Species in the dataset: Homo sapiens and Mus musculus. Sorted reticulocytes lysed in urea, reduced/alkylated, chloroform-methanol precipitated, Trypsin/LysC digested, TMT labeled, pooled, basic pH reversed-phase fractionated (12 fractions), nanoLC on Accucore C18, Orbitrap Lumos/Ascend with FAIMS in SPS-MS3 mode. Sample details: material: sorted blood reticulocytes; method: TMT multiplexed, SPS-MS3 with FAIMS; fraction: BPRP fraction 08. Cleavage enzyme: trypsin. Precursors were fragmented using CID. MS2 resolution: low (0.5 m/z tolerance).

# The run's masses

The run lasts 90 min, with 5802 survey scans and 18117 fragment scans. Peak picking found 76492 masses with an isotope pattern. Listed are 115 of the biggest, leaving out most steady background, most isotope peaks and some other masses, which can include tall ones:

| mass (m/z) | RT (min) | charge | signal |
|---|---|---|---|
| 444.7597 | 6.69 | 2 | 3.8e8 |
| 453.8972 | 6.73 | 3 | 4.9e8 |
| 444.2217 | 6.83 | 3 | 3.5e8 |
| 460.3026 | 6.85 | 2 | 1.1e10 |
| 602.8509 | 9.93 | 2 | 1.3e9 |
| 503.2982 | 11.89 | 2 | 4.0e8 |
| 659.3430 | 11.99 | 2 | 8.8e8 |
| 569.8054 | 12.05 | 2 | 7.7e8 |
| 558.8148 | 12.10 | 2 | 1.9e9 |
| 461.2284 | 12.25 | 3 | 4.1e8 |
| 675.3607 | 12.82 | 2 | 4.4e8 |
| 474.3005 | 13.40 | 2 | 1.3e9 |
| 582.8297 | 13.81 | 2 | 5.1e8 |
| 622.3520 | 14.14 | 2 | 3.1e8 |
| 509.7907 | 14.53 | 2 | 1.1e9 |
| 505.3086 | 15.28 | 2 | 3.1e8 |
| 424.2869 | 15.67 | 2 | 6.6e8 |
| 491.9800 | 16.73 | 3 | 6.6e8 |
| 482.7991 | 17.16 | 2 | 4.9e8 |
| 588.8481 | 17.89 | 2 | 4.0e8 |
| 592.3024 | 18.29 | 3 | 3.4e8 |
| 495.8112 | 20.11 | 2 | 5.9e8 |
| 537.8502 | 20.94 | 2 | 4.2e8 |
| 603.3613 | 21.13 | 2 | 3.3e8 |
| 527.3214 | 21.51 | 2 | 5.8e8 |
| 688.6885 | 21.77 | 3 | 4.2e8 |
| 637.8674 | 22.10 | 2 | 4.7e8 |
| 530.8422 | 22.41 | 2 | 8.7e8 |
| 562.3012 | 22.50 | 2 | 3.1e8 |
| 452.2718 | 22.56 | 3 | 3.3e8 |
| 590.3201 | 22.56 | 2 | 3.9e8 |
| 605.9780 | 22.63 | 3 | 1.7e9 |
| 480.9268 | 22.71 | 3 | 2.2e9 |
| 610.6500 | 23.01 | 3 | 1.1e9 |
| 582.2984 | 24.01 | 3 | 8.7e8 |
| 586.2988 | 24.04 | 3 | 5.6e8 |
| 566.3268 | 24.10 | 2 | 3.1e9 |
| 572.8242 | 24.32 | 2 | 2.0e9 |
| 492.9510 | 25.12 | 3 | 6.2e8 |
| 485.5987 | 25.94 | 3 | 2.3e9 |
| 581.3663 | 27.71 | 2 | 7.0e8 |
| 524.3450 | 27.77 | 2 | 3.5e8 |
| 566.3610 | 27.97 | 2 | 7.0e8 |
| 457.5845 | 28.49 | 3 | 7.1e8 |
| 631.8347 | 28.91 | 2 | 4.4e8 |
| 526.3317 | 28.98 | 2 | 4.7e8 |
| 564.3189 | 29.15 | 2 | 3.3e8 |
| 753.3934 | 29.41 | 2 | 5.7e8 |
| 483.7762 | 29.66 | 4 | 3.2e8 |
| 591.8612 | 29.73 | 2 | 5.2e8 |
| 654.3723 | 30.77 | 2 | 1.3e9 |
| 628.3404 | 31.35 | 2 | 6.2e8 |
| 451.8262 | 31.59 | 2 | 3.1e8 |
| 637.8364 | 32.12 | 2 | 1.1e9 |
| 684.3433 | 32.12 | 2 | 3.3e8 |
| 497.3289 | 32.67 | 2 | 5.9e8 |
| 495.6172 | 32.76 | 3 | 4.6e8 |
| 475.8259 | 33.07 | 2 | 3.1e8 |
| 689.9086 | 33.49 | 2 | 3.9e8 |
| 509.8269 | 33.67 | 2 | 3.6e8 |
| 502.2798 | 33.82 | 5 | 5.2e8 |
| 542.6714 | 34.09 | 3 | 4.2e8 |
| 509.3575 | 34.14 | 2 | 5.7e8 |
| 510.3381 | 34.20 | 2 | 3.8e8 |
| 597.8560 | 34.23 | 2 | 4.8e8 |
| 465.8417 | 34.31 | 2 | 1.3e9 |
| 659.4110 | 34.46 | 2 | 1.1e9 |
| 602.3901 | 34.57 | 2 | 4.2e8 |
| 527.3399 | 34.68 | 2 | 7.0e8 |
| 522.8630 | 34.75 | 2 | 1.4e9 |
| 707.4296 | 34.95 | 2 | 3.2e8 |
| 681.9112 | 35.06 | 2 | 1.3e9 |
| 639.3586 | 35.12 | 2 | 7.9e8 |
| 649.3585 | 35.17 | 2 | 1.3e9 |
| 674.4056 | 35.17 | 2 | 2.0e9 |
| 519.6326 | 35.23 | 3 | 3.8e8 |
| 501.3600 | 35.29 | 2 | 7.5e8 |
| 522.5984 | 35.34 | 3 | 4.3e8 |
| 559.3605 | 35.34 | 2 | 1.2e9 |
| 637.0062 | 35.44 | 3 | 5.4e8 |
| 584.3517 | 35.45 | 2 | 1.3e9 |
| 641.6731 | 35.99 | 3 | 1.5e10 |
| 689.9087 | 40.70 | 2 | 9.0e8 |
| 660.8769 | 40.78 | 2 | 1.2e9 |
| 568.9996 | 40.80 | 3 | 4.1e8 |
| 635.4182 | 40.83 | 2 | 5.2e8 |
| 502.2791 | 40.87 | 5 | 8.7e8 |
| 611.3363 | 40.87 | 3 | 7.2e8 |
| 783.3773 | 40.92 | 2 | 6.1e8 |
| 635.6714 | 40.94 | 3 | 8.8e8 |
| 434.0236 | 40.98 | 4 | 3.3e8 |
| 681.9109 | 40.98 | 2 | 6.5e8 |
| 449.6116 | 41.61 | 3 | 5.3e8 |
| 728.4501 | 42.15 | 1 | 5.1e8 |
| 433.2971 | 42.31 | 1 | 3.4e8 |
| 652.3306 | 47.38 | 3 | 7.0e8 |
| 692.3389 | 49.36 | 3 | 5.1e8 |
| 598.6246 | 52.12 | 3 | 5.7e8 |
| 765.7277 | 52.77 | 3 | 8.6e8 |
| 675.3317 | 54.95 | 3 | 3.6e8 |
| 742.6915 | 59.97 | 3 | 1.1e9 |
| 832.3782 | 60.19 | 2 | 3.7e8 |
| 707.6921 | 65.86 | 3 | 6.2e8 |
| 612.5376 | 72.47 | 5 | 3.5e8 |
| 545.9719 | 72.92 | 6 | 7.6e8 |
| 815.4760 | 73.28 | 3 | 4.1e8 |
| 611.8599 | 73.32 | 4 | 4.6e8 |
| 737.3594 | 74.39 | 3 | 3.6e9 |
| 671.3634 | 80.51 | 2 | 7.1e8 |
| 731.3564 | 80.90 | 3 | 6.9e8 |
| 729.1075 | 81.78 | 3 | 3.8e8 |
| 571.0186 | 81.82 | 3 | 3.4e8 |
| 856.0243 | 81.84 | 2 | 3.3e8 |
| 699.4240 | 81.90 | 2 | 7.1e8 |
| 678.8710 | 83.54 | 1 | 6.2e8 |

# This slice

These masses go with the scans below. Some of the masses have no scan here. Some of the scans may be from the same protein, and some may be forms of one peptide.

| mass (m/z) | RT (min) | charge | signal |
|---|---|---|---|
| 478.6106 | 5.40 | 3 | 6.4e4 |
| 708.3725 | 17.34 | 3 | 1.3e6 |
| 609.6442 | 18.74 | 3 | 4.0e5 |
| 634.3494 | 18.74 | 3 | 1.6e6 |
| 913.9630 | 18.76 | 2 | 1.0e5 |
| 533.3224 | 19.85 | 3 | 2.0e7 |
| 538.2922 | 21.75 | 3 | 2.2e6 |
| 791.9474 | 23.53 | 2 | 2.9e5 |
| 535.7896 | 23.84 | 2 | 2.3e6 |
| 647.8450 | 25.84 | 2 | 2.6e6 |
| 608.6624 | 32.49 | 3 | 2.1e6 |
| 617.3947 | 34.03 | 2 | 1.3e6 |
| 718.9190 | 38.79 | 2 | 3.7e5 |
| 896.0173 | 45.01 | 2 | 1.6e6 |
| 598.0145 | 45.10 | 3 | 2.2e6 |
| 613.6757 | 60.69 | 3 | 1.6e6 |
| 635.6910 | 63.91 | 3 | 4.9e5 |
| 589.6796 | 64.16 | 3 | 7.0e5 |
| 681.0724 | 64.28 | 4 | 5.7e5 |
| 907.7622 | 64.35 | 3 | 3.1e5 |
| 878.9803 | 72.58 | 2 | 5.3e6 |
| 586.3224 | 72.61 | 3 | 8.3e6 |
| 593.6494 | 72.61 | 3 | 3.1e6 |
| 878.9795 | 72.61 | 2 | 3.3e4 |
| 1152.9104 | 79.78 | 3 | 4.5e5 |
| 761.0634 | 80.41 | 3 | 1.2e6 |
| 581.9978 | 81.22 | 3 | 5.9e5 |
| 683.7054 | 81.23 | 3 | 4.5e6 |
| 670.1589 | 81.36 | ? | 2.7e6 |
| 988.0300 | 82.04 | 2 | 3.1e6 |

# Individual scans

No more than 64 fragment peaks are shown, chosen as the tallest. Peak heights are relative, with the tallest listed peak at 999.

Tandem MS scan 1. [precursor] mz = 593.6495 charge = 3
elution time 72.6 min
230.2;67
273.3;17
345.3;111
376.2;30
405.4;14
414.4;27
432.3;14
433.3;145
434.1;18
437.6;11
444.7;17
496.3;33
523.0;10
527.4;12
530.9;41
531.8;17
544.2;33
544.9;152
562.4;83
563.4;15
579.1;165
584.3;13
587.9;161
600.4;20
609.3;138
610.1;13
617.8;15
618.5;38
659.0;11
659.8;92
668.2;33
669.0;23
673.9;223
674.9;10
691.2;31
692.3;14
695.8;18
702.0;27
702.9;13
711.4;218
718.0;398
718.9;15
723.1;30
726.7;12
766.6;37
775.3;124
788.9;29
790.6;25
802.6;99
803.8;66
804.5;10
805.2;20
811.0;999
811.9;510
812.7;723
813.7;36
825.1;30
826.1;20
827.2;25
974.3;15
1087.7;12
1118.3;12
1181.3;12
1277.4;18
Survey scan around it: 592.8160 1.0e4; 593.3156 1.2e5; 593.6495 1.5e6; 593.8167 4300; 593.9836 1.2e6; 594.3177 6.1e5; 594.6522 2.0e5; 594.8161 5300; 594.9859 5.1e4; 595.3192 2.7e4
Possible sequences: {"(tmt)-DVTFLFNEEGK(tmt) with a sodium ion in place of a proton (+21.982 Da) (unlocalised)": "90%"}
Annotated peaks: 718.0 y10^2+ | 673.9 b9^2+ | 587.9 prec-H2O^3+ | 433.3 y2 | 345.3 b1 | 659.8 y9-NH3^2+ or y9-H2O^2+ | 668.2 y9^2+ | 544.2 y7^2+ | 376.2 y1 | 414.4 y5^2+ | 434.1 y2 M+1

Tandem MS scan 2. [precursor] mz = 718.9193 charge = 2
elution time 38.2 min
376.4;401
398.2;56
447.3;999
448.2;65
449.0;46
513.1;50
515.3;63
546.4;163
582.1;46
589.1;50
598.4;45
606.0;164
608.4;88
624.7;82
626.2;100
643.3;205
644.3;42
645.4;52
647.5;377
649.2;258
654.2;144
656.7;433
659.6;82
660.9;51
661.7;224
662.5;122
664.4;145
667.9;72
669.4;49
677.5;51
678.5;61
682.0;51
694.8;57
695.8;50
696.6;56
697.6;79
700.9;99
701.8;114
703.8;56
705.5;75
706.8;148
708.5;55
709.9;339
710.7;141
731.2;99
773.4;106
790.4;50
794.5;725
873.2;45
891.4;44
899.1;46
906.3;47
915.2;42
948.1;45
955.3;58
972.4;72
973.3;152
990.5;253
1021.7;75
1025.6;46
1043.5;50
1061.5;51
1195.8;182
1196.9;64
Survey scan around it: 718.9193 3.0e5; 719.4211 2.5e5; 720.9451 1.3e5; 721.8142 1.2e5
Possible sequences: {"LQSSNIFTVAK(tmt)": "99%"}
Annotated peaks: 447.3 y2 | 794.5 y5 | 376.4 y1 | 647.5 y4 | 709.9 prec-H2O^2+ | 990.5 b9 | 643.3 b6 | 1195.8 y9 | 546.4 y3 | 773.4 b7-NH3 | 1021.7 y7 | 972.4 b9-H2O | 448.2 y2 M+1 | 1196.9 y9 M+1 | 398.2 b4-H2O | 1061.5 b10 | 513.1 b5-NH3 | 790.4 b7 | 1043.5 b10-H2O | 598.4 y9^2+ | 891.4 b8 | 644.3 b6 M+1

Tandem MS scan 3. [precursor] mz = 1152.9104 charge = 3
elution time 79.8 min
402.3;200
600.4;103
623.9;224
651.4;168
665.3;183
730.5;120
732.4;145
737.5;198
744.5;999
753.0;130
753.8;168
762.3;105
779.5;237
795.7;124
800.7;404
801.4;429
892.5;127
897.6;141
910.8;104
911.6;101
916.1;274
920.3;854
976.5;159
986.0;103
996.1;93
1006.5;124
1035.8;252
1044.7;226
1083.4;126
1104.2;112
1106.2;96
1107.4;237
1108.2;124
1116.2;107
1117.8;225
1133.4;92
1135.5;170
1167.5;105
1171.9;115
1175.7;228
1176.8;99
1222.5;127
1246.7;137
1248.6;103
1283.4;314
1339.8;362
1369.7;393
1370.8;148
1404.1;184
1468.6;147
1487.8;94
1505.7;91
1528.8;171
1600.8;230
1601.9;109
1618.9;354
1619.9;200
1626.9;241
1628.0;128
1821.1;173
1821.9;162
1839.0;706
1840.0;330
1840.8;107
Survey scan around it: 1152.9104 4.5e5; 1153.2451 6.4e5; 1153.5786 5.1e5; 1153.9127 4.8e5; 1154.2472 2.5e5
Possible sequences: {"(tmt)-GDVVHC(cam)WYTGTLPDGTVFDTNIQTSSK(tmt)": "99%"}
Annotated peaks: 920.3 y15^2+ | 1839.0 y15 | 1369.7 y10 | 1339.8 b22^2+ | 1618.9 b12 | 1840.0 y15 M+1 | 1283.4 b21^2+ | 916.1 b14^2+ | 1626.9 y13 | 779.5 y5 | 1600.8 b12-H2O | 1175.7 b19^2+ | 1044.7 b17^2+ | 623.9 b8^2+ | 1619.9 b12 M+1 | 402.3 b2 | 737.5 b5 | 1404.1 b23^2+ | 651.4 y4 | 976.5 y16^2+ | 1370.8 y10 M+1 | 897.6 b6 | 1246.7 b8 | 1628.0 y13 M+1 | 892.5 y6 | 1601.9 b12-H2O M+1 | 986.0 b16-H2O^2+ | 600.4 b4 | 1106.2 y19^2+ | 1487.8 b11-H2O | 1505.7 b11

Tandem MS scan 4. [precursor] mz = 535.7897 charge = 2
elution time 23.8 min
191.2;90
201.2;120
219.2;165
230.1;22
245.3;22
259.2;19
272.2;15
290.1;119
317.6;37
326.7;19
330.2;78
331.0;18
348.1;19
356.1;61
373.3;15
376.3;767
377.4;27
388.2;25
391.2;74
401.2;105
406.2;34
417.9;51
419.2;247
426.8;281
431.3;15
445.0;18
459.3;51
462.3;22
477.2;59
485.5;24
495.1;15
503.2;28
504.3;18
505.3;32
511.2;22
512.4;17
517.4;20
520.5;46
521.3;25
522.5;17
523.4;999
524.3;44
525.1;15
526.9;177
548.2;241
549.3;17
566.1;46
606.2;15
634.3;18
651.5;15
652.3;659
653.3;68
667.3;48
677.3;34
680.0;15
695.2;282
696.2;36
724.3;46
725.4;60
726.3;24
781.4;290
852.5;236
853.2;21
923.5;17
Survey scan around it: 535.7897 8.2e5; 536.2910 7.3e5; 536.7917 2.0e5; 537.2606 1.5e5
Possible sequences: {"FAAEEFK(tmt)": "99%"}
Annotated peaks: 523.4 y2 | 376.3 y1 | 652.3 y3 | 781.4 y4 | 695.2 b6 | 426.8 y5^2+ | 419.2 b4 | 548.2 b5 | 852.5 y5 | 526.9 prec-H2O^2+ | 219.2 b2 | 201.2 b2-H2O | 290.1 b3 | 401.2 b4-H2O | 191.2 a2 | 653.3 y3 M+1 | 667.3 a6 | 524.3 y2 M+1 | 696.2 b6 M+1 | 677.3 b6-H2O | 505.3 y2-H2O | 377.4 y1 M+1 | 462.3 y6^2+ | 549.3 b5 M+1

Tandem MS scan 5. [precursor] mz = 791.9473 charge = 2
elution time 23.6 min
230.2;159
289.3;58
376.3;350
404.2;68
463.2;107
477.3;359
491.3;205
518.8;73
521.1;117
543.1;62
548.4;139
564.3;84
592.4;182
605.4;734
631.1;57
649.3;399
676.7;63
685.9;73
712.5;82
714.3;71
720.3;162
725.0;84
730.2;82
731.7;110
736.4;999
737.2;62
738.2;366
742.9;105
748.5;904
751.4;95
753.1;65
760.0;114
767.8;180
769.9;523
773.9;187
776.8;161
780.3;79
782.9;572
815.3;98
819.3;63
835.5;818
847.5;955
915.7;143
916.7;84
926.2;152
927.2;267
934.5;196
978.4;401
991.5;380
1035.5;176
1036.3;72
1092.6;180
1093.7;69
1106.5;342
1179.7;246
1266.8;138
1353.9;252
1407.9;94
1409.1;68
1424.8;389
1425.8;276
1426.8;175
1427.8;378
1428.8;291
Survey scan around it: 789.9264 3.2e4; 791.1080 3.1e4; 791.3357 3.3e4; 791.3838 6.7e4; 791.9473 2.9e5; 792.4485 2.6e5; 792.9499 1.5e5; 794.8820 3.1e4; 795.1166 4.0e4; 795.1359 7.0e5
Possible sequences: {"(tmt)-SSSTGVVMGATK(tmt)": "99%"}
Annotated peaks: 736.4 y5 | 847.5 b7 | 748.5 b6 | 835.5 y6 | 605.4 y4 | 782.9 prec-H2O^2+ | 978.4 b8 | 649.3 b5 | 991.5 y8 | 477.3 y2 | 376.3 y1 or a2 | 1106.5 b10 | 1179.7 y10 | 491.3 b3 | 934.5 y7 | 592.4 b4 | 1092.6 y9 | 1035.5 b9 | 548.4 y3 | 1266.8 y11 | 463.2 a3 | 564.3 a4 | 1036.3 b9 M+1 | 1093.7 y9 M+1 | 404.2 b2 | 289.3 a1

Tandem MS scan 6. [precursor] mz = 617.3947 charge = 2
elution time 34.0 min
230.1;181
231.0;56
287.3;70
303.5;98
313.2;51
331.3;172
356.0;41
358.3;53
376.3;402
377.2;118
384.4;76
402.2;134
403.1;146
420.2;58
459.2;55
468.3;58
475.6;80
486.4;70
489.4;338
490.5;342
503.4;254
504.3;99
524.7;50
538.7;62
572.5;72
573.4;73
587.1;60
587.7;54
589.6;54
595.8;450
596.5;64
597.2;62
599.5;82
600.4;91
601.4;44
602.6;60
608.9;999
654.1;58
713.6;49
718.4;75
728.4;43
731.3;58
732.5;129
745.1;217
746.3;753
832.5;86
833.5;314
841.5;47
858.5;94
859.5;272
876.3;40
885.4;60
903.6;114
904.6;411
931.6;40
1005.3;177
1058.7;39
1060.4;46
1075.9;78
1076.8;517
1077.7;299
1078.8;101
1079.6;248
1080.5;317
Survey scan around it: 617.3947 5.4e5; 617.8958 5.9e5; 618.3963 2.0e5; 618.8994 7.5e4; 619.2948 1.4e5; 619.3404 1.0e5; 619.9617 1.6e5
Possible sequences: {"(tmt)-TATLEIK(tmt)": "90%"}
Annotated peaks: 608.9 prec-H2O^2+ | 376.3 y1 | 489.4 y2 | 503.4 b3 | 331.3 b1 | 402.2 b2 | 377.2 y1 M+1 | 903.6 y6 | 504.3 b3 M+1 | 858.5 b6 | 600.4 y3-H2O | 832.5 y5 | 384.4 b2-H2O | 358.3 y1-H2O

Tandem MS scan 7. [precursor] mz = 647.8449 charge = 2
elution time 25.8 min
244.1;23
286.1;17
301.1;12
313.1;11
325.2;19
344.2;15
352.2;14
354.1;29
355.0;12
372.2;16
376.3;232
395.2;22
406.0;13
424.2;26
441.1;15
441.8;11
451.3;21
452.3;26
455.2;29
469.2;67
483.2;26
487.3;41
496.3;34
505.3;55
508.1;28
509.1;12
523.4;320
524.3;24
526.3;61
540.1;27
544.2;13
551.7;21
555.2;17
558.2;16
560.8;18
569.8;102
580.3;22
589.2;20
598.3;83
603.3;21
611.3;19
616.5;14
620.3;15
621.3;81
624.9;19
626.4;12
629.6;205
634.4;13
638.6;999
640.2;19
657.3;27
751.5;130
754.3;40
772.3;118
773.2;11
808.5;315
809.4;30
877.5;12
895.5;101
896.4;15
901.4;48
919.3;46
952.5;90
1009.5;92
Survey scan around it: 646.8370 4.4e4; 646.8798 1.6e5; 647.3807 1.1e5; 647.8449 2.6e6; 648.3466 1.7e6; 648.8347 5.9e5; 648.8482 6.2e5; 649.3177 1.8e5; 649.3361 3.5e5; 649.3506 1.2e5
Possible sequences: {"VGEGGSGIDFK(tmt)": "99%"}
Annotated peaks: 523.4 y2 | 808.5 y5 | 376.3 y1 | 751.5 y4 | 772.3 b9 | 569.8 y9^2+ | 895.5 y6 | 1009.5 y8 | 952.5 y7 | 598.3 y10^2+ | 621.3 y3-NH3 | 469.2 b6-H2O | 526.3 b7-H2O | 901.4 b10-H2O | 919.3 b10 | 487.3 b6 | 754.3 b9-H2O | 809.4 y5 M+1 | 657.3 b8 | 524.3 y2 M+1 | 896.4 y6 M+1 | 773.2 b9 M+1

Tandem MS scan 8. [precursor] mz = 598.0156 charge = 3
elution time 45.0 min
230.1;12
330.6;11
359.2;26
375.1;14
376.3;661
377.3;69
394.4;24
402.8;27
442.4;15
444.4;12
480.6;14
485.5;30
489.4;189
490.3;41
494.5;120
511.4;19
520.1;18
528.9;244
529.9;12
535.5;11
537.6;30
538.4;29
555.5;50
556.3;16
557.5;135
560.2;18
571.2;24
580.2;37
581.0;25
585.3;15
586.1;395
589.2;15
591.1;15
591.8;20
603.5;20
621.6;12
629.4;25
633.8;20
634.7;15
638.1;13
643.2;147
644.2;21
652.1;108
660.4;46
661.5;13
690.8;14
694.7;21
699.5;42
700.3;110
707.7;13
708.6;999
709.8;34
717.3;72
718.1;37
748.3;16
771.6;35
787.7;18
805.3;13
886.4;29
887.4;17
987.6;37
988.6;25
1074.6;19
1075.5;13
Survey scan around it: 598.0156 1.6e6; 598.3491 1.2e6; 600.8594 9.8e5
Possible sequences: {"(tmt)-VLLSEDTSGGNIK(tmt) isolated at M+1": "99%"}
Annotated peaks: 708.6 b12^2+ | 376.3 y1 | 586.1 b10-H2O^2+ | 528.9 b8-H2O^2+ | 489.4 y2 | 557.5 b9-H2O^2+ | 494.5 b7^2+ | 700.3 y5-NH3 or b12-NH3^2+ | 652.1 b11^2+ | 377.3 y1 M+1 | 555.5 b3 | 660.4 y4 | 490.3 y2 M+1 | 987.6 b7 | 771.6 b5 | 485.5 b7-H2O^2+ | 886.4 b6 | 402.8 y6^2+ | 988.6 b7 M+1 | 603.5 y3 | 1074.6 b8 | 887.4 b6 M+1 | 556.3 b3 M+1 | 661.5 y4 M+1 | 1075.5 b8 M+1

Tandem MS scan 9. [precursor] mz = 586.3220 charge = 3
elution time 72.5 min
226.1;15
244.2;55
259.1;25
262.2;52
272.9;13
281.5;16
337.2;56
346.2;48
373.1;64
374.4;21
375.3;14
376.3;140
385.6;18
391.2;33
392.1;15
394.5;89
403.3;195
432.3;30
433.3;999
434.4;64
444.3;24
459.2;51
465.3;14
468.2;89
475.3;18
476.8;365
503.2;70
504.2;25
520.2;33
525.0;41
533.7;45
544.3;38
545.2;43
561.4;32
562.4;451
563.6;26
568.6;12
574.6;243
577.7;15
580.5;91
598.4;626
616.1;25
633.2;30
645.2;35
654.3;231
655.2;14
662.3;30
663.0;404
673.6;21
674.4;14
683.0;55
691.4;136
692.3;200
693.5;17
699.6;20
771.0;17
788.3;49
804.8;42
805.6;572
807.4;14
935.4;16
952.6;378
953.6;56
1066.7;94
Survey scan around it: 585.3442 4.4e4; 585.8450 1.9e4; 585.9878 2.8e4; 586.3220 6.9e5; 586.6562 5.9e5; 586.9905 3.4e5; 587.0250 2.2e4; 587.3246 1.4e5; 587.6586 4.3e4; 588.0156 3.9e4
Relative to scan 1, the neutral mass is about 21.98 Da lighter. The peaks in common include scan 1's y1 and y2. Moved by the same mass, divided by the ion's charge: scan 1's b9^2+ to 663.0.
Possible sequences: {"(tmt)-DVTFLFNEEGK(tmt)": "99%"}
Annotated peaks: 433.3 y2 | 598.4 b8^2+ | 805.6 y5 or b5 | 562.4 y3 | 663.0 b9^2+ | 952.6 y6 or b6 | 476.8 y6^2+ or b6^2+ | 654.3 b9-H2O^2+ or b9-NH3^2+ | 692.3 b4 | 403.3 y5^2+ or b5^2+ | 376.3 y1 | 691.4 y4 or b10^2+ | 1066.7 b7 | 580.5 prec-H2O^3+ | 394.5 b5-H2O^2+ or y5-H2O^2+ | 434.4 y2 M+1 | 346.2 y4^2+ | 544.3 y3-H2O | 563.6 y3 M+1 | 444.3 b2 | 693.5 b4 M+1

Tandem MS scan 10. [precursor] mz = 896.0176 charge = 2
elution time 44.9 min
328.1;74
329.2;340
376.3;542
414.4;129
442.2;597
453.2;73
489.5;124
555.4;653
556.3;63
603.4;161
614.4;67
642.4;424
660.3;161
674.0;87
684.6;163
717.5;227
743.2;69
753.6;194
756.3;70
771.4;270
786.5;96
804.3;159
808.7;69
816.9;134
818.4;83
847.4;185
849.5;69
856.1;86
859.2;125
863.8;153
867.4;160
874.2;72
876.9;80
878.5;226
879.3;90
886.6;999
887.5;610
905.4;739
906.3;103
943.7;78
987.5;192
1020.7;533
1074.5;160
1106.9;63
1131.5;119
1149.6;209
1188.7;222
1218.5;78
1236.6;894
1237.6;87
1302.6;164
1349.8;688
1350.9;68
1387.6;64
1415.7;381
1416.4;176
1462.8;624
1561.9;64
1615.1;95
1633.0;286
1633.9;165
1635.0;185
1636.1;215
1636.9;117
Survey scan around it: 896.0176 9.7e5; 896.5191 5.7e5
Possible sequences: {"(tmt)-VLLSEDTSGGNIK(tmt)": "99%"}
Annotated peaks: 886.6 b6 | 1236.6 y10 | 905.4 y7 | 1349.8 y11 | 555.4 b3 | 1462.8 y12 | 442.2 b2 | 376.3 y1 | 1020.7 y8 | 642.4 b4 | 1415.7 b12 | 329.2 b1 | 771.4 b5 | 717.5 y5 | 1188.7 b10 | 1149.6 y9 | 753.6 b5-H2O | 987.5 b7 | 1302.6 b11 | 660.3 y4 | 603.4 y3 | 1074.5 b8 | 804.3 y6 | 414.4 a2 | 489.5 y2 | 1131.5 b9 | 906.3 y7 M+1 | 786.5 y6-H2O | 1237.6 y10 M+1 | 1218.5 y10-H2O | 453.2 y7^2+ | 1350.9 y11 M+1 | 614.4 a4 | 1387.6 a12 | 556.3 b3 M+1

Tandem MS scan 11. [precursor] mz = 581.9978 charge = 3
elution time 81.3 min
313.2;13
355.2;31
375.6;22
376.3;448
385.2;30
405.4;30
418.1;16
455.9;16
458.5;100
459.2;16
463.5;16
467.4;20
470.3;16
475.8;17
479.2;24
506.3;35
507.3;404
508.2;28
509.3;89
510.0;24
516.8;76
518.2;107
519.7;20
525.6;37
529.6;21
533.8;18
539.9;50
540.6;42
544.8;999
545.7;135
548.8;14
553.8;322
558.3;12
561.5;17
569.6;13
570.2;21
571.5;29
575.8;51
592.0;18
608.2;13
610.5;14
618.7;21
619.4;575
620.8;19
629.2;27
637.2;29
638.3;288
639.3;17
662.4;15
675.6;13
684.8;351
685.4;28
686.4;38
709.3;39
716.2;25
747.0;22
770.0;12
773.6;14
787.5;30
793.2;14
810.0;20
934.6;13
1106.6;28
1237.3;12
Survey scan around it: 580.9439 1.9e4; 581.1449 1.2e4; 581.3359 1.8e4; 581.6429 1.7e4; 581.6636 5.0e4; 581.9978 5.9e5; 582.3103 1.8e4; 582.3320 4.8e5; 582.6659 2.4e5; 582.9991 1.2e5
Possible sequences: {"(tmt)-TEIITFTAMMK(tmt)": "99%"}
Annotated peaks: 544.8 b8-H2O^2+ | 619.4 b9^2+ | 376.3 y1 | 507.3 y2 | 684.8 b10^2+ | 553.8 b8^2+ | 638.3 y3 | 518.2 b7^2+ | 509.3 b7-H2O^2+ | 709.3 y4 | 686.4 b4 | 355.2 y4^2+ | 787.5 b5 | 385.2 b5-H2O^2+ | 1106.6 b8 | 508.2 y2 M+1 | 479.2 y6^2+ | 639.3 y3 M+1

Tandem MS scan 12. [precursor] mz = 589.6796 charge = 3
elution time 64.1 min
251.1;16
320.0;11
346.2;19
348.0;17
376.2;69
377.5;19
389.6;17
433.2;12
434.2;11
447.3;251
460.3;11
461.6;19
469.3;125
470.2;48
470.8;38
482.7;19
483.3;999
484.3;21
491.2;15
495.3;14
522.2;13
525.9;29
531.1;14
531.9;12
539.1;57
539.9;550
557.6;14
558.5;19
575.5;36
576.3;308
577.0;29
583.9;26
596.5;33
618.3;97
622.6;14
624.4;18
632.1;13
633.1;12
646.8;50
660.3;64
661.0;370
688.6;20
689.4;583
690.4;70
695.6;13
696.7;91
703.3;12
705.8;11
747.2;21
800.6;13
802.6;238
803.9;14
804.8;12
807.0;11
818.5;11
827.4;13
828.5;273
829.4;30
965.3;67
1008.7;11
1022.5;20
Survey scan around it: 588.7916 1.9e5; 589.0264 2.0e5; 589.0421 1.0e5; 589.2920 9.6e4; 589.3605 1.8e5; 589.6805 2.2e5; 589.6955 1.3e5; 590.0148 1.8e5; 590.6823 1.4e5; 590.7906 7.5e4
Possible sequences: {"(tmt)-C(cam)VEPLHILEAK(tmt)": "99%"}
Annotated peaks: 483.3 b6^2+ | 689.4 y4 | 539.9 b7^2+ | 661.0 b9^2+ | 576.3 y3 | 828.5 b5 | 447.3 y2 | 802.6 y5 | 618.3 b3 | 696.7 b10^2+ | 690.4 y4 M+1 | 376.2 y1 | 575.5 y8^2+ | 596.5 b8^2+ | 829.4 b5 M+1 | 583.9 prec-H2O^3+

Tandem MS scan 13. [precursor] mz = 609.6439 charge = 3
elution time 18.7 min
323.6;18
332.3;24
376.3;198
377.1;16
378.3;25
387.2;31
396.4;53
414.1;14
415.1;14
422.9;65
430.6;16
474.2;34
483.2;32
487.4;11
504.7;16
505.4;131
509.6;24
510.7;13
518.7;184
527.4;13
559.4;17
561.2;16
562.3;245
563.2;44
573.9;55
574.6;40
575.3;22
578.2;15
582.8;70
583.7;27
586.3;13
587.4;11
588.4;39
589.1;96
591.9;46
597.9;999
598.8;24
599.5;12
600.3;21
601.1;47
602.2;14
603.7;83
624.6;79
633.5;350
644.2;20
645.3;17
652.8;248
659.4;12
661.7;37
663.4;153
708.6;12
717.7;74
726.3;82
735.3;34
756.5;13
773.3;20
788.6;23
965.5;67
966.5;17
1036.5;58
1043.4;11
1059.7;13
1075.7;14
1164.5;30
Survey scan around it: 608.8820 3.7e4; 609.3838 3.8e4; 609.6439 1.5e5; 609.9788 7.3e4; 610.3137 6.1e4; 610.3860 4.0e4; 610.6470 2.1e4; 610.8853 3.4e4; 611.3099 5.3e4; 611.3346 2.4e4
Possible sequences: {"(tmt)-FQTEDDAQTGEK(tmt)": "99%"}
Annotated peaks: 633.5 b9^2+ | 652.8 b10-H2O^2+ or y10-H2O^2+ | 562.3 y3 | 376.3 y1 | 518.7 b7^2+ | 663.4 y4 | 505.4 y2 | 603.7 prec-H2O^3+ | 582.8 b8^2+ | 965.5 b6 | 1036.5 b7 | 573.9 b8-H2O^2+ | 396.4 y5^2+ | 563.2 y3 M+1 | 588.4 b3-H2O | 735.3 b4 | 483.2 b6^2+ | 1164.5 b8 | 332.3 y4^2+ | 966.5 b6 M+1 | 377.1 y1 M+1

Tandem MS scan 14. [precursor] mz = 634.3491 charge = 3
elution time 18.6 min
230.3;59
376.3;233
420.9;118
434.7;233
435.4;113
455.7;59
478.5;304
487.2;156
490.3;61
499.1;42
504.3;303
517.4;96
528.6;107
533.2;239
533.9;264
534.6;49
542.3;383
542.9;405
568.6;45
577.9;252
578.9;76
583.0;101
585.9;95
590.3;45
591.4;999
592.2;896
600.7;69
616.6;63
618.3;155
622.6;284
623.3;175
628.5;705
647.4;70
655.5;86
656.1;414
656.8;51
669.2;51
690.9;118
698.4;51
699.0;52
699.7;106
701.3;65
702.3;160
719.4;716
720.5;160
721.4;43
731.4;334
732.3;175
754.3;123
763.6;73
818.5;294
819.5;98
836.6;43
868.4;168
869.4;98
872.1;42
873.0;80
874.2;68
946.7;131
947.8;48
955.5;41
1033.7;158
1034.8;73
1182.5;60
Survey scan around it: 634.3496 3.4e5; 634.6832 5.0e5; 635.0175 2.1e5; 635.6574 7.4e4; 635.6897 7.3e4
Possible sequences: {"(tmt)-MEQLHSQVQSQK(tmt)": "99%"}
Annotated peaks: 591.4 y3 | 719.4 y4 | 628.5 prec-H2O^3+ | 656.1 b9^2+ | 542.3 b7^2+ | 731.4 b4 | 478.5 b6^2+ | 504.3 y2 | 818.5 y5 | 533.2 b7-H2O^2+ | 376.3 y1 | 434.7 b5^2+ | 732.3 b4 M+1 | 868.4 b5 | 702.3 y4-NH3 | 720.5 y4 M+1 | 1033.7 y7 | 487.2 y2-NH3 | 618.3 b3 | 946.7 y6 | 754.3 b11-H2O^2+ | 699.7 b10^2+ | 583.0 b8-H2O^2+ | 819.5 y5 M+1 | 869.4 b5 M+1 | 517.4 y7^2+ | 585.9 y8^2+ | 1034.8 y7 M+1 | 763.6 b11^2+ | 490.3 b2 | 1182.5 b8 | 947.8 y6 M+1 | 590.3 a3 | 955.5 b6

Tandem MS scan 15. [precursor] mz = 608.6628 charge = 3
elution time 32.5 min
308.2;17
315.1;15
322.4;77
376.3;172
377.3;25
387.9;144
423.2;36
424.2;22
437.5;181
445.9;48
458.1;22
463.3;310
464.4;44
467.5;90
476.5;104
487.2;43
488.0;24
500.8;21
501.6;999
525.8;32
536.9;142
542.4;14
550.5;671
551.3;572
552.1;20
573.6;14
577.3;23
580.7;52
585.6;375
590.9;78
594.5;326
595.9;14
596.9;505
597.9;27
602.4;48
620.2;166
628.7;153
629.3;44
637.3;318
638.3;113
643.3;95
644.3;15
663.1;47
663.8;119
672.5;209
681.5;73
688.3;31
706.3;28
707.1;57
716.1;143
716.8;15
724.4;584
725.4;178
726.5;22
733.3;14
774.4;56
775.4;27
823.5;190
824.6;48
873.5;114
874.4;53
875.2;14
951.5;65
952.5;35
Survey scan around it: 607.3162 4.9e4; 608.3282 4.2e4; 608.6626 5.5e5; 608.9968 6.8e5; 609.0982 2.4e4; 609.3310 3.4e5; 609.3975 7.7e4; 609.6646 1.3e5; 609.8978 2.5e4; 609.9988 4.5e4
Possible sequences: {"(tmt)-EFHMVQVSSSSK(tmt)": "99%"}
Annotated peaks: 501.6 b6^2+ | 550.5 y3 or b7^2+ | 724.4 y5 | 585.6 b8-H2O^2+ | 594.5 b8^2+ | 637.3 y4 | 463.3 y2 | 672.5 b10-H2O^2+ | 823.5 y6 | 437.5 b5^2+ | 725.4 y5 M+1 | 376.3 y1 | 387.9 b4^2+ | 716.1 b11-H2O^2+ | 873.5 b5 | 638.3 y4 M+1 | 476.5 y7^2+ | 643.3 b3 | 681.5 b10^2+ | 951.5 y7 | 774.4 b4 | 874.4 b5 M+1 | 824.6 y6 M+1 | 464.4 y2 M+1 | 952.5 y7 M+1 | 525.8 y8^2+ | 775.4 b4 M+1 | 377.3 y1 M+1 | 644.3 b3 M+1

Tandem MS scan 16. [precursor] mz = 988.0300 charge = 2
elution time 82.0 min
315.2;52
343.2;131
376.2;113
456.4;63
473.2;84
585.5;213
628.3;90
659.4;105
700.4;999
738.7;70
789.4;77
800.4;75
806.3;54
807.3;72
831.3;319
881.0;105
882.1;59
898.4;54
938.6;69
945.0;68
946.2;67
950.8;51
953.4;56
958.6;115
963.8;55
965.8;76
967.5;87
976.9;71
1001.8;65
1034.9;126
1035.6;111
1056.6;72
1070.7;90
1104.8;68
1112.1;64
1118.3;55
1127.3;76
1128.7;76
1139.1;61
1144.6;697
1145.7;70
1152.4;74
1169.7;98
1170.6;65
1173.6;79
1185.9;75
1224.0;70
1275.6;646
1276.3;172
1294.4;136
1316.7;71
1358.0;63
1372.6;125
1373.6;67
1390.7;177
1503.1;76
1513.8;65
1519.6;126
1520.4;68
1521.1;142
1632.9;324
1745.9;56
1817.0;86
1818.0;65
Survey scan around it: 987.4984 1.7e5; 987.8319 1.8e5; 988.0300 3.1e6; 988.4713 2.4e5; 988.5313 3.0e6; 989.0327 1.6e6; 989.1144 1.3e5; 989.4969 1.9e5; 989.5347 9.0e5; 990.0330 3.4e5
Possible sequences: {"(tmt)-ILEDMPQIFGEQVAR": "99%"}
Annotated peaks: 700.4 b4 | 1144.6 y10 | 1275.6 y11 | 1632.9 y14 | 831.3 b5 | 585.5 b3 | 1390.7 y12 | 343.2 b1 | 1519.6 y13 | 1372.6 y12-H2O | 659.4 y6 | 1169.7 b8 | 473.2 y4 | 789.4 y7-NH3 | 1056.6 b7 | 1316.7 b9 | 1145.7 y10 M+1 | 1170.6 b8 M+1 | 456.4 b2 | 806.3 y7 | 315.2 a1

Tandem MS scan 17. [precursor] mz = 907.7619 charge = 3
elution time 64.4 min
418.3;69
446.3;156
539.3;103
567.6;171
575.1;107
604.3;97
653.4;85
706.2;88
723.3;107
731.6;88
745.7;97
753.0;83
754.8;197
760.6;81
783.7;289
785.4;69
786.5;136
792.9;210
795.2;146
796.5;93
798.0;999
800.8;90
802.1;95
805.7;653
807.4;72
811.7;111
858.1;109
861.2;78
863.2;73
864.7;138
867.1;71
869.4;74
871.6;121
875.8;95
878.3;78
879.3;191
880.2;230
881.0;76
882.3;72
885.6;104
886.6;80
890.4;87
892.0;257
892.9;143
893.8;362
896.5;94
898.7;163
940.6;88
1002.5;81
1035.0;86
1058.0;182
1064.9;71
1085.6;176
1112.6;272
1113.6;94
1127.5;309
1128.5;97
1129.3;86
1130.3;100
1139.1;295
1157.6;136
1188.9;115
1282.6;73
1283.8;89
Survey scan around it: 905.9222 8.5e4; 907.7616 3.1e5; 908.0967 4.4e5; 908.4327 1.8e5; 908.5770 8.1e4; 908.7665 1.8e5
Possible sequences: {"(tmt)-DTPENNPDTPFDFTPENYK(tmt), carrying a sodium ion in place of a proton (+21.982 Da) at an undetermined site": "90%"}
Annotated peaks: 805.7 y11^2+ | 1112.6 b8 | 754.8 y10^2+ | 446.3 b2 | 539.3 y2 | 1113.6 b8 M+1 | 706.2 y9^2+ | 1035.0 b16^2+ | 653.4 y3 | 1002.5 y6 | 863.2 y12^2+ | 882.3 b6-H2O | 418.3 a2

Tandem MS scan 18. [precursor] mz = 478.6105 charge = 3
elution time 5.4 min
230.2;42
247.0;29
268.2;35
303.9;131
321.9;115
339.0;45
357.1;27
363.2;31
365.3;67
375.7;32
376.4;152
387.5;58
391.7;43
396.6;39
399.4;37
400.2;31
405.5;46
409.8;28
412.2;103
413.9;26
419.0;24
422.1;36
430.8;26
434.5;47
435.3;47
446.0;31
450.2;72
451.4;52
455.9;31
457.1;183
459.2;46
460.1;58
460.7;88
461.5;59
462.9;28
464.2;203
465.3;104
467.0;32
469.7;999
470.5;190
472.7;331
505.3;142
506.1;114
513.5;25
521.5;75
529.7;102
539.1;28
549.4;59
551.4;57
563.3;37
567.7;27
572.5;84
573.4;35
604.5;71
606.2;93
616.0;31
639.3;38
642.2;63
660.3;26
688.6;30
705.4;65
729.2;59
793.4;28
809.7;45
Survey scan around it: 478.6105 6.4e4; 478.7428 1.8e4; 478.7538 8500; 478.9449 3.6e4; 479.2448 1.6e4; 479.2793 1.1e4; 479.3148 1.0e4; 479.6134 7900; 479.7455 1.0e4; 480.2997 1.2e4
Possible sequences: {"RQHLAVSHEK(tmt)": "99%"}
Annotated peaks: 472.7 prec-H2O^3+ | 376.4 y1 | 505.3 y2 | 303.9 b5^2+ | 321.9 y3^2+ | 529.7 b9^2+ | 606.2 b5 | 705.4 b6 | 642.2 y3 | 422.1 b3

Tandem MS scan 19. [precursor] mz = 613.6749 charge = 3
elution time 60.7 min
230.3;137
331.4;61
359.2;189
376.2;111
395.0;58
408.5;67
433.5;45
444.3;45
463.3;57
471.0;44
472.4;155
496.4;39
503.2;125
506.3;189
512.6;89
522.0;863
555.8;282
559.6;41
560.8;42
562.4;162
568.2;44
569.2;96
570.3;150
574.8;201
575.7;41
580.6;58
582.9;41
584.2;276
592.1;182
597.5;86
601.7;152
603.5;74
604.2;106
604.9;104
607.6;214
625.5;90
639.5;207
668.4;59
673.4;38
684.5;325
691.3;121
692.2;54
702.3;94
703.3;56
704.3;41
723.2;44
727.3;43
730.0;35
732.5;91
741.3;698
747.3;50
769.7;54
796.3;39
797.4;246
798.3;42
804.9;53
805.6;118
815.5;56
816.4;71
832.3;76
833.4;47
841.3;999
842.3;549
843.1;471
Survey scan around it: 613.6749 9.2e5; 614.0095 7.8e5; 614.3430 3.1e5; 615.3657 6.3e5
Possible sequences: {"(tmt)-EIPVESIEEVSK(tmt) and a sodium ion in place of a proton (+21.982 Da), position not fixed by the fragments": "90%"}
Annotated peaks: 522.0 y7^2+ | 741.3 y11^2+ | 684.5 y10^2+ | 797.4 b5 | 639.5 b9^2+ | 574.8 b8^2+ | 359.2 b1 or y1-NH3 | 562.4 y3 | 472.4 b2 | 691.3 y4 | 376.2 y1 | 569.2 b3 | 668.4 b4 | 463.3 y2 | 692.2 y4 M+1 | 444.3 a2 | 798.3 b5 M+1 | 673.4 y4-H2O

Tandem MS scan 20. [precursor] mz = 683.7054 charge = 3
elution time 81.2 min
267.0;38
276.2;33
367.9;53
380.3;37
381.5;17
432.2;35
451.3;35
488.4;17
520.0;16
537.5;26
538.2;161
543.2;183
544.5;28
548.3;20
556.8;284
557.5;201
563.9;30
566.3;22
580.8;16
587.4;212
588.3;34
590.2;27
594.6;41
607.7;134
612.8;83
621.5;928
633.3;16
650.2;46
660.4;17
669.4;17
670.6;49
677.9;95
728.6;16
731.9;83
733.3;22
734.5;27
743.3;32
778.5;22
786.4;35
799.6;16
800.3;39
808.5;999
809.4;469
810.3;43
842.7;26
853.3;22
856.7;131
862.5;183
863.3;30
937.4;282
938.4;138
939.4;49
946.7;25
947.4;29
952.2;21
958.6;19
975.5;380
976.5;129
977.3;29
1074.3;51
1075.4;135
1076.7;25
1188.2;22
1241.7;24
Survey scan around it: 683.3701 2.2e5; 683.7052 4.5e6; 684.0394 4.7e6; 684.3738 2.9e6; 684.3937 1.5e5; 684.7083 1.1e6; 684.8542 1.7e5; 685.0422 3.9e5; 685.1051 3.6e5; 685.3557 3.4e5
Possible sequences: {"(tmt)-DLEFQLHEPFLLYR": "99%"}
Annotated peaks: 808.5 y6 | 621.5 b8^2+ | 809.4 y6 M+1 | 975.5 b6 | 556.8 b7^2+ | 937.4 y7 | 587.4 b3 | 862.5 b5 | 538.2 y8^2+ | 938.4 y7 M+1 | 856.7 b12^2+ | 976.5 b6 M+1 | 677.9 prec-H2O^3+ | 612.8 b8-NH3^2+ or b8-H2O^2+ | 731.9 y11^2+ | 451.3 y3 | 588.3 b3 M+1 | 743.3 b10^2+ | 863.3 b5 M+1 | 1241.7 b8

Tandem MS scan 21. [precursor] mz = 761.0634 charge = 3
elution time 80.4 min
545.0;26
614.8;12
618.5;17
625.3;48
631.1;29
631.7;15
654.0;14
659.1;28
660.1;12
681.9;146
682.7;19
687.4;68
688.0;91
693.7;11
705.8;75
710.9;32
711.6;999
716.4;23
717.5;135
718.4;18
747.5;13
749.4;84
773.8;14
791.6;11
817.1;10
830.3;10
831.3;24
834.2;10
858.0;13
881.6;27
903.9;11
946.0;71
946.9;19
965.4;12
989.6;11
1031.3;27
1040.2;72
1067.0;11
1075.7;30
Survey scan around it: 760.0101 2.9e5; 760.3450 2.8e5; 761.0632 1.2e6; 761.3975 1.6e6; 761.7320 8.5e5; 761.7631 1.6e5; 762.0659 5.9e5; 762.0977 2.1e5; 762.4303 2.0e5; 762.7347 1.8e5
Possible sequences: {"(tmt)-EVPGHILLDIDNDTESTAL": "99%"}
Annotated peaks: 749.4 b5 | 1040.2 b17^2+ | 946.0 b15^2+ | 1075.7 b18^2+ | 659.1 b10^2+ | 881.6 b14^2+ | 545.0 b8^2+ | 831.3 b13^2+ | 716.4 b11^2+

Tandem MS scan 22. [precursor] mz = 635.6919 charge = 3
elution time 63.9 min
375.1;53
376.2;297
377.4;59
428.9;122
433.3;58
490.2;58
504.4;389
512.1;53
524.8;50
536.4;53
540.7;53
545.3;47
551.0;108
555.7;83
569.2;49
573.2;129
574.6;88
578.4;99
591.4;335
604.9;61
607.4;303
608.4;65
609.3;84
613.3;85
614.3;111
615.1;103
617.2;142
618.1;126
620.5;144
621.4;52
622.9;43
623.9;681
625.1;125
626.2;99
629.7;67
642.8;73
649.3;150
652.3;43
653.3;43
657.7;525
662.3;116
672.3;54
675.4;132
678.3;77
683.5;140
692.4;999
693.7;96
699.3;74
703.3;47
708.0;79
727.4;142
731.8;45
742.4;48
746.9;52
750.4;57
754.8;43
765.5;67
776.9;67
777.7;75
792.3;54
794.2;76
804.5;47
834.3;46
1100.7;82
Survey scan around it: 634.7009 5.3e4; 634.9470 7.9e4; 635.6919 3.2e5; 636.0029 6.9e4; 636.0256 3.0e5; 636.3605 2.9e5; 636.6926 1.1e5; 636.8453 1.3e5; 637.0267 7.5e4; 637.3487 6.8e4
Possible sequences: {"(tmt)-EALALEEDLTSQK(tmt)": "99%"}
Annotated peaks: 692.4 y4 | 657.7 b10^2+ | 504.4 y2 | 591.4 y3 | 607.4 b9^2+ | 376.2 y1 | 727.4 b5 | 675.4 y4-NH3 | 428.9 b6^2+ | 614.3 b4 | 551.0 b8^2+ | 1100.7 b8 | 377.4 y1 M+1

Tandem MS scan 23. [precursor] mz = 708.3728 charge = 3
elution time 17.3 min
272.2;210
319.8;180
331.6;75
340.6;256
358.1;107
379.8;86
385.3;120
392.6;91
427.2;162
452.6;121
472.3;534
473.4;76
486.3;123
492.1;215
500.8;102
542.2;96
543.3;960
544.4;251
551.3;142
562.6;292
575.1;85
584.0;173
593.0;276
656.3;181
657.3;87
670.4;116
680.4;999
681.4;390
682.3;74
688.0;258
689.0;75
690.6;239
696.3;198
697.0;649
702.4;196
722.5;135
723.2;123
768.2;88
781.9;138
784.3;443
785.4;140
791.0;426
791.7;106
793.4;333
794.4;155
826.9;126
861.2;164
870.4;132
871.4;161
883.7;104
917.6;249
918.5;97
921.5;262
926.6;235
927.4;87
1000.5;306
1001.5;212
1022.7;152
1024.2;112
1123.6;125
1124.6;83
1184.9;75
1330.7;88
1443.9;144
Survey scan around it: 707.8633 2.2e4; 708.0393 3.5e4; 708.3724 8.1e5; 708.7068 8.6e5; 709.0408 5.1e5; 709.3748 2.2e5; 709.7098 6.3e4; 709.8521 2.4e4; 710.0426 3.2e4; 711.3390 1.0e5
Possible sequences: {"(tmt)-QNPSQSETTQLHGTLPR": "95%"}
Annotated peaks: 680.4 y6 | 543.3 y5 | 472.3 b2 | 784.3 b5 | 791.0 b12^2+ | 681.4 y6 M+1 | 793.4 y7 | 1000.5 b7 | 562.6 y10^2+ | 593.0 b9-H2O^2+ | 921.5 y8 | 340.6 y6^2+ | 544.4 y5 M+1 | 917.6 b15-H2O^2+ | 926.6 b15^2+ | 1001.5 b7 M+1 | 272.2 y2 | 702.4 prec-H2O^3+ | 656.3 b4 | 861.2 b14-H2O^2+ | 871.4 b6 | 794.4 y7 M+1 | 551.3 b3-H2O or b8^2+ | 785.4 b5 M+1 | 781.9 b12-H2O^2+ | 722.5 b11^2+ | 826.9 y15^2+ | 1123.6 y10 | 486.3 y4 | 385.3 y3 | 670.4 y12^2+ | 358.1 b1 | 883.7 y16^2+ | 1330.7 b10 | 657.3 b4 M+1 | 1124.6 y10 M+1 | 473.4 b2 M+1 | 331.6 y6-H2O^2+

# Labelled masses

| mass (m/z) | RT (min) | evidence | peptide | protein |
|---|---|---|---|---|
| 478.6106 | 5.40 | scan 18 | RQHLAVSHEK(tmt) | Ubr4 |
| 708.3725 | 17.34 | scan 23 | (tmt)-QNPSQSETTQLHGTLPR | Arhgap17 |
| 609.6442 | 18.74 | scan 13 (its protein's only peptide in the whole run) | (tmt)-FQTEDDAQTGEK(tmt) | Scrib (rests on one peptide) |
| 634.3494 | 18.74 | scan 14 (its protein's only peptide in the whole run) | (tmt)-MEQLHSQVQSQK(tmt) | Cep85 (rests on one peptide) |
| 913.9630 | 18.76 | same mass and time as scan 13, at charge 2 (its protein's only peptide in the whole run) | (tmt)-FQTEDDAQTGEK(tmt) | Scrib (rests on one peptide) |
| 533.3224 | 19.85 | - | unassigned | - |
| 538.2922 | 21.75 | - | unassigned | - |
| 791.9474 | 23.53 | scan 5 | (tmt)-SSSTGVVMGATK(tmt) | Ap4b1 |
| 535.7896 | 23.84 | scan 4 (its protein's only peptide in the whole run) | FAAEEFK(tmt) | Ufm1 (rests on one peptide) |
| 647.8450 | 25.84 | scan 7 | VGEGGSGIDFK(tmt) | Huwe1 |
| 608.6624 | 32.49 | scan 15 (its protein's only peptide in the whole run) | (tmt)-EFHMVQVSSSSK(tmt) | Trappc8 (rests on one peptide) |
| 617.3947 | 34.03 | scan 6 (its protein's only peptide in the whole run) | (tmt)-TATLEIK(tmt) | Parp9 (rests on one peptide) |
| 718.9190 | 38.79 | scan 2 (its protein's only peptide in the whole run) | LQSSNIFTVAK(tmt) | Ap1b1 (rests on one peptide) |
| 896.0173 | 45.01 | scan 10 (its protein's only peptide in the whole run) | (tmt)-VLLSEDTSGGNIK(tmt) | Slc11a2 (or a close relative) (rests on one peptide) |
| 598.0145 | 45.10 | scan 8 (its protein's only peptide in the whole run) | (tmt)-VLLSEDTSGGNIK(tmt) isolated at M+1 | Slc11a2 (or a close relative) (rests on one peptide) |
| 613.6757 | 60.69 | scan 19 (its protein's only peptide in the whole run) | (tmt)-EIPVESIEEVSK(tmt) + a sodium ion in place of a proton (+21.982 Da) (site open) | Oga (rests on one peptide) |
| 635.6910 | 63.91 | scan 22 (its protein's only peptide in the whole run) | (tmt)-EALALEEDLTSQK(tmt) | Arhgef40 (rests on one peptide) |
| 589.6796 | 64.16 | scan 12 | (tmt)-C(cam)VEPLHILEAK(tmt) | Kctd14 |
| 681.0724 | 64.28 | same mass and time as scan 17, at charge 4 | (tmt)-DTPENNPDTPFDFTPENYK(tmt) and a sodium ion in place of a proton (+21.982 Da), position not fixed by the fragments | Ndufv2 |
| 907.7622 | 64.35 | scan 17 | (tmt)-DTPENNPDTPFDFTPENYK(tmt) with a sodium ion in place of a proton (+21.982 Da) (unlocalised) | Ndufv2 |
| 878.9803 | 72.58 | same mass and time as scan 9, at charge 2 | (tmt)-DVTFLFNEEGK(tmt) | Ubr4 |
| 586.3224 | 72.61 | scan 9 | (tmt)-DVTFLFNEEGK(tmt) | Ubr4 |
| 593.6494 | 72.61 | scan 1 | (tmt)-DVTFLFNEEGK(tmt) plus a sodium ion in place of a proton (+21.982 Da), site not determined | Ubr4 |
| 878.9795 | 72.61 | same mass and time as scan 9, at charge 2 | (tmt)-DVTFLFNEEGK(tmt) | Ubr4 |
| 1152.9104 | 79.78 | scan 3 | (tmt)-GDVVHC(cam)WYTGTLPDGTVFDTNIQTSSK(tmt) | Fkbp3 |
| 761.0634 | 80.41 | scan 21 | (tmt)-EVPGHILLDIDNDTESTAL | Arhgap17 |
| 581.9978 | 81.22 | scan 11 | (tmt)-TEIITFTAMMK(tmt) | Ubr4 |
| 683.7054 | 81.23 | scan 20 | (tmt)-DLEFQLHEPFLLYR | Dcp1a |
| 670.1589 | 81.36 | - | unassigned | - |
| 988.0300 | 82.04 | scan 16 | (tmt)-ILEDMPQIFGEQVAR | Kctd14 |

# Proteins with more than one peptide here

- Scans 1, 9, 11 and 18: 3 peptides of E3 ubiquitin-protein ligase UBR4 (Ubr4, A2AN08). These scans cover residues 146-156, 1907-1916 and 2046-2056 of its 5180 residues.
- Scans 12 and 16: 2 peptides of Potassium channel tetramerisation domain containing 14 (Kctd14, A0A0U1RNG7). These scans cover residues 159-173 and 220-230 of its 287 residues.
- Scans 21 and 23: 2 peptides of Rho GTPase-activating protein 17 (Arhgap17, Q3UIA2). These scans cover residues 746-762 and 828-846 of its 846 residues.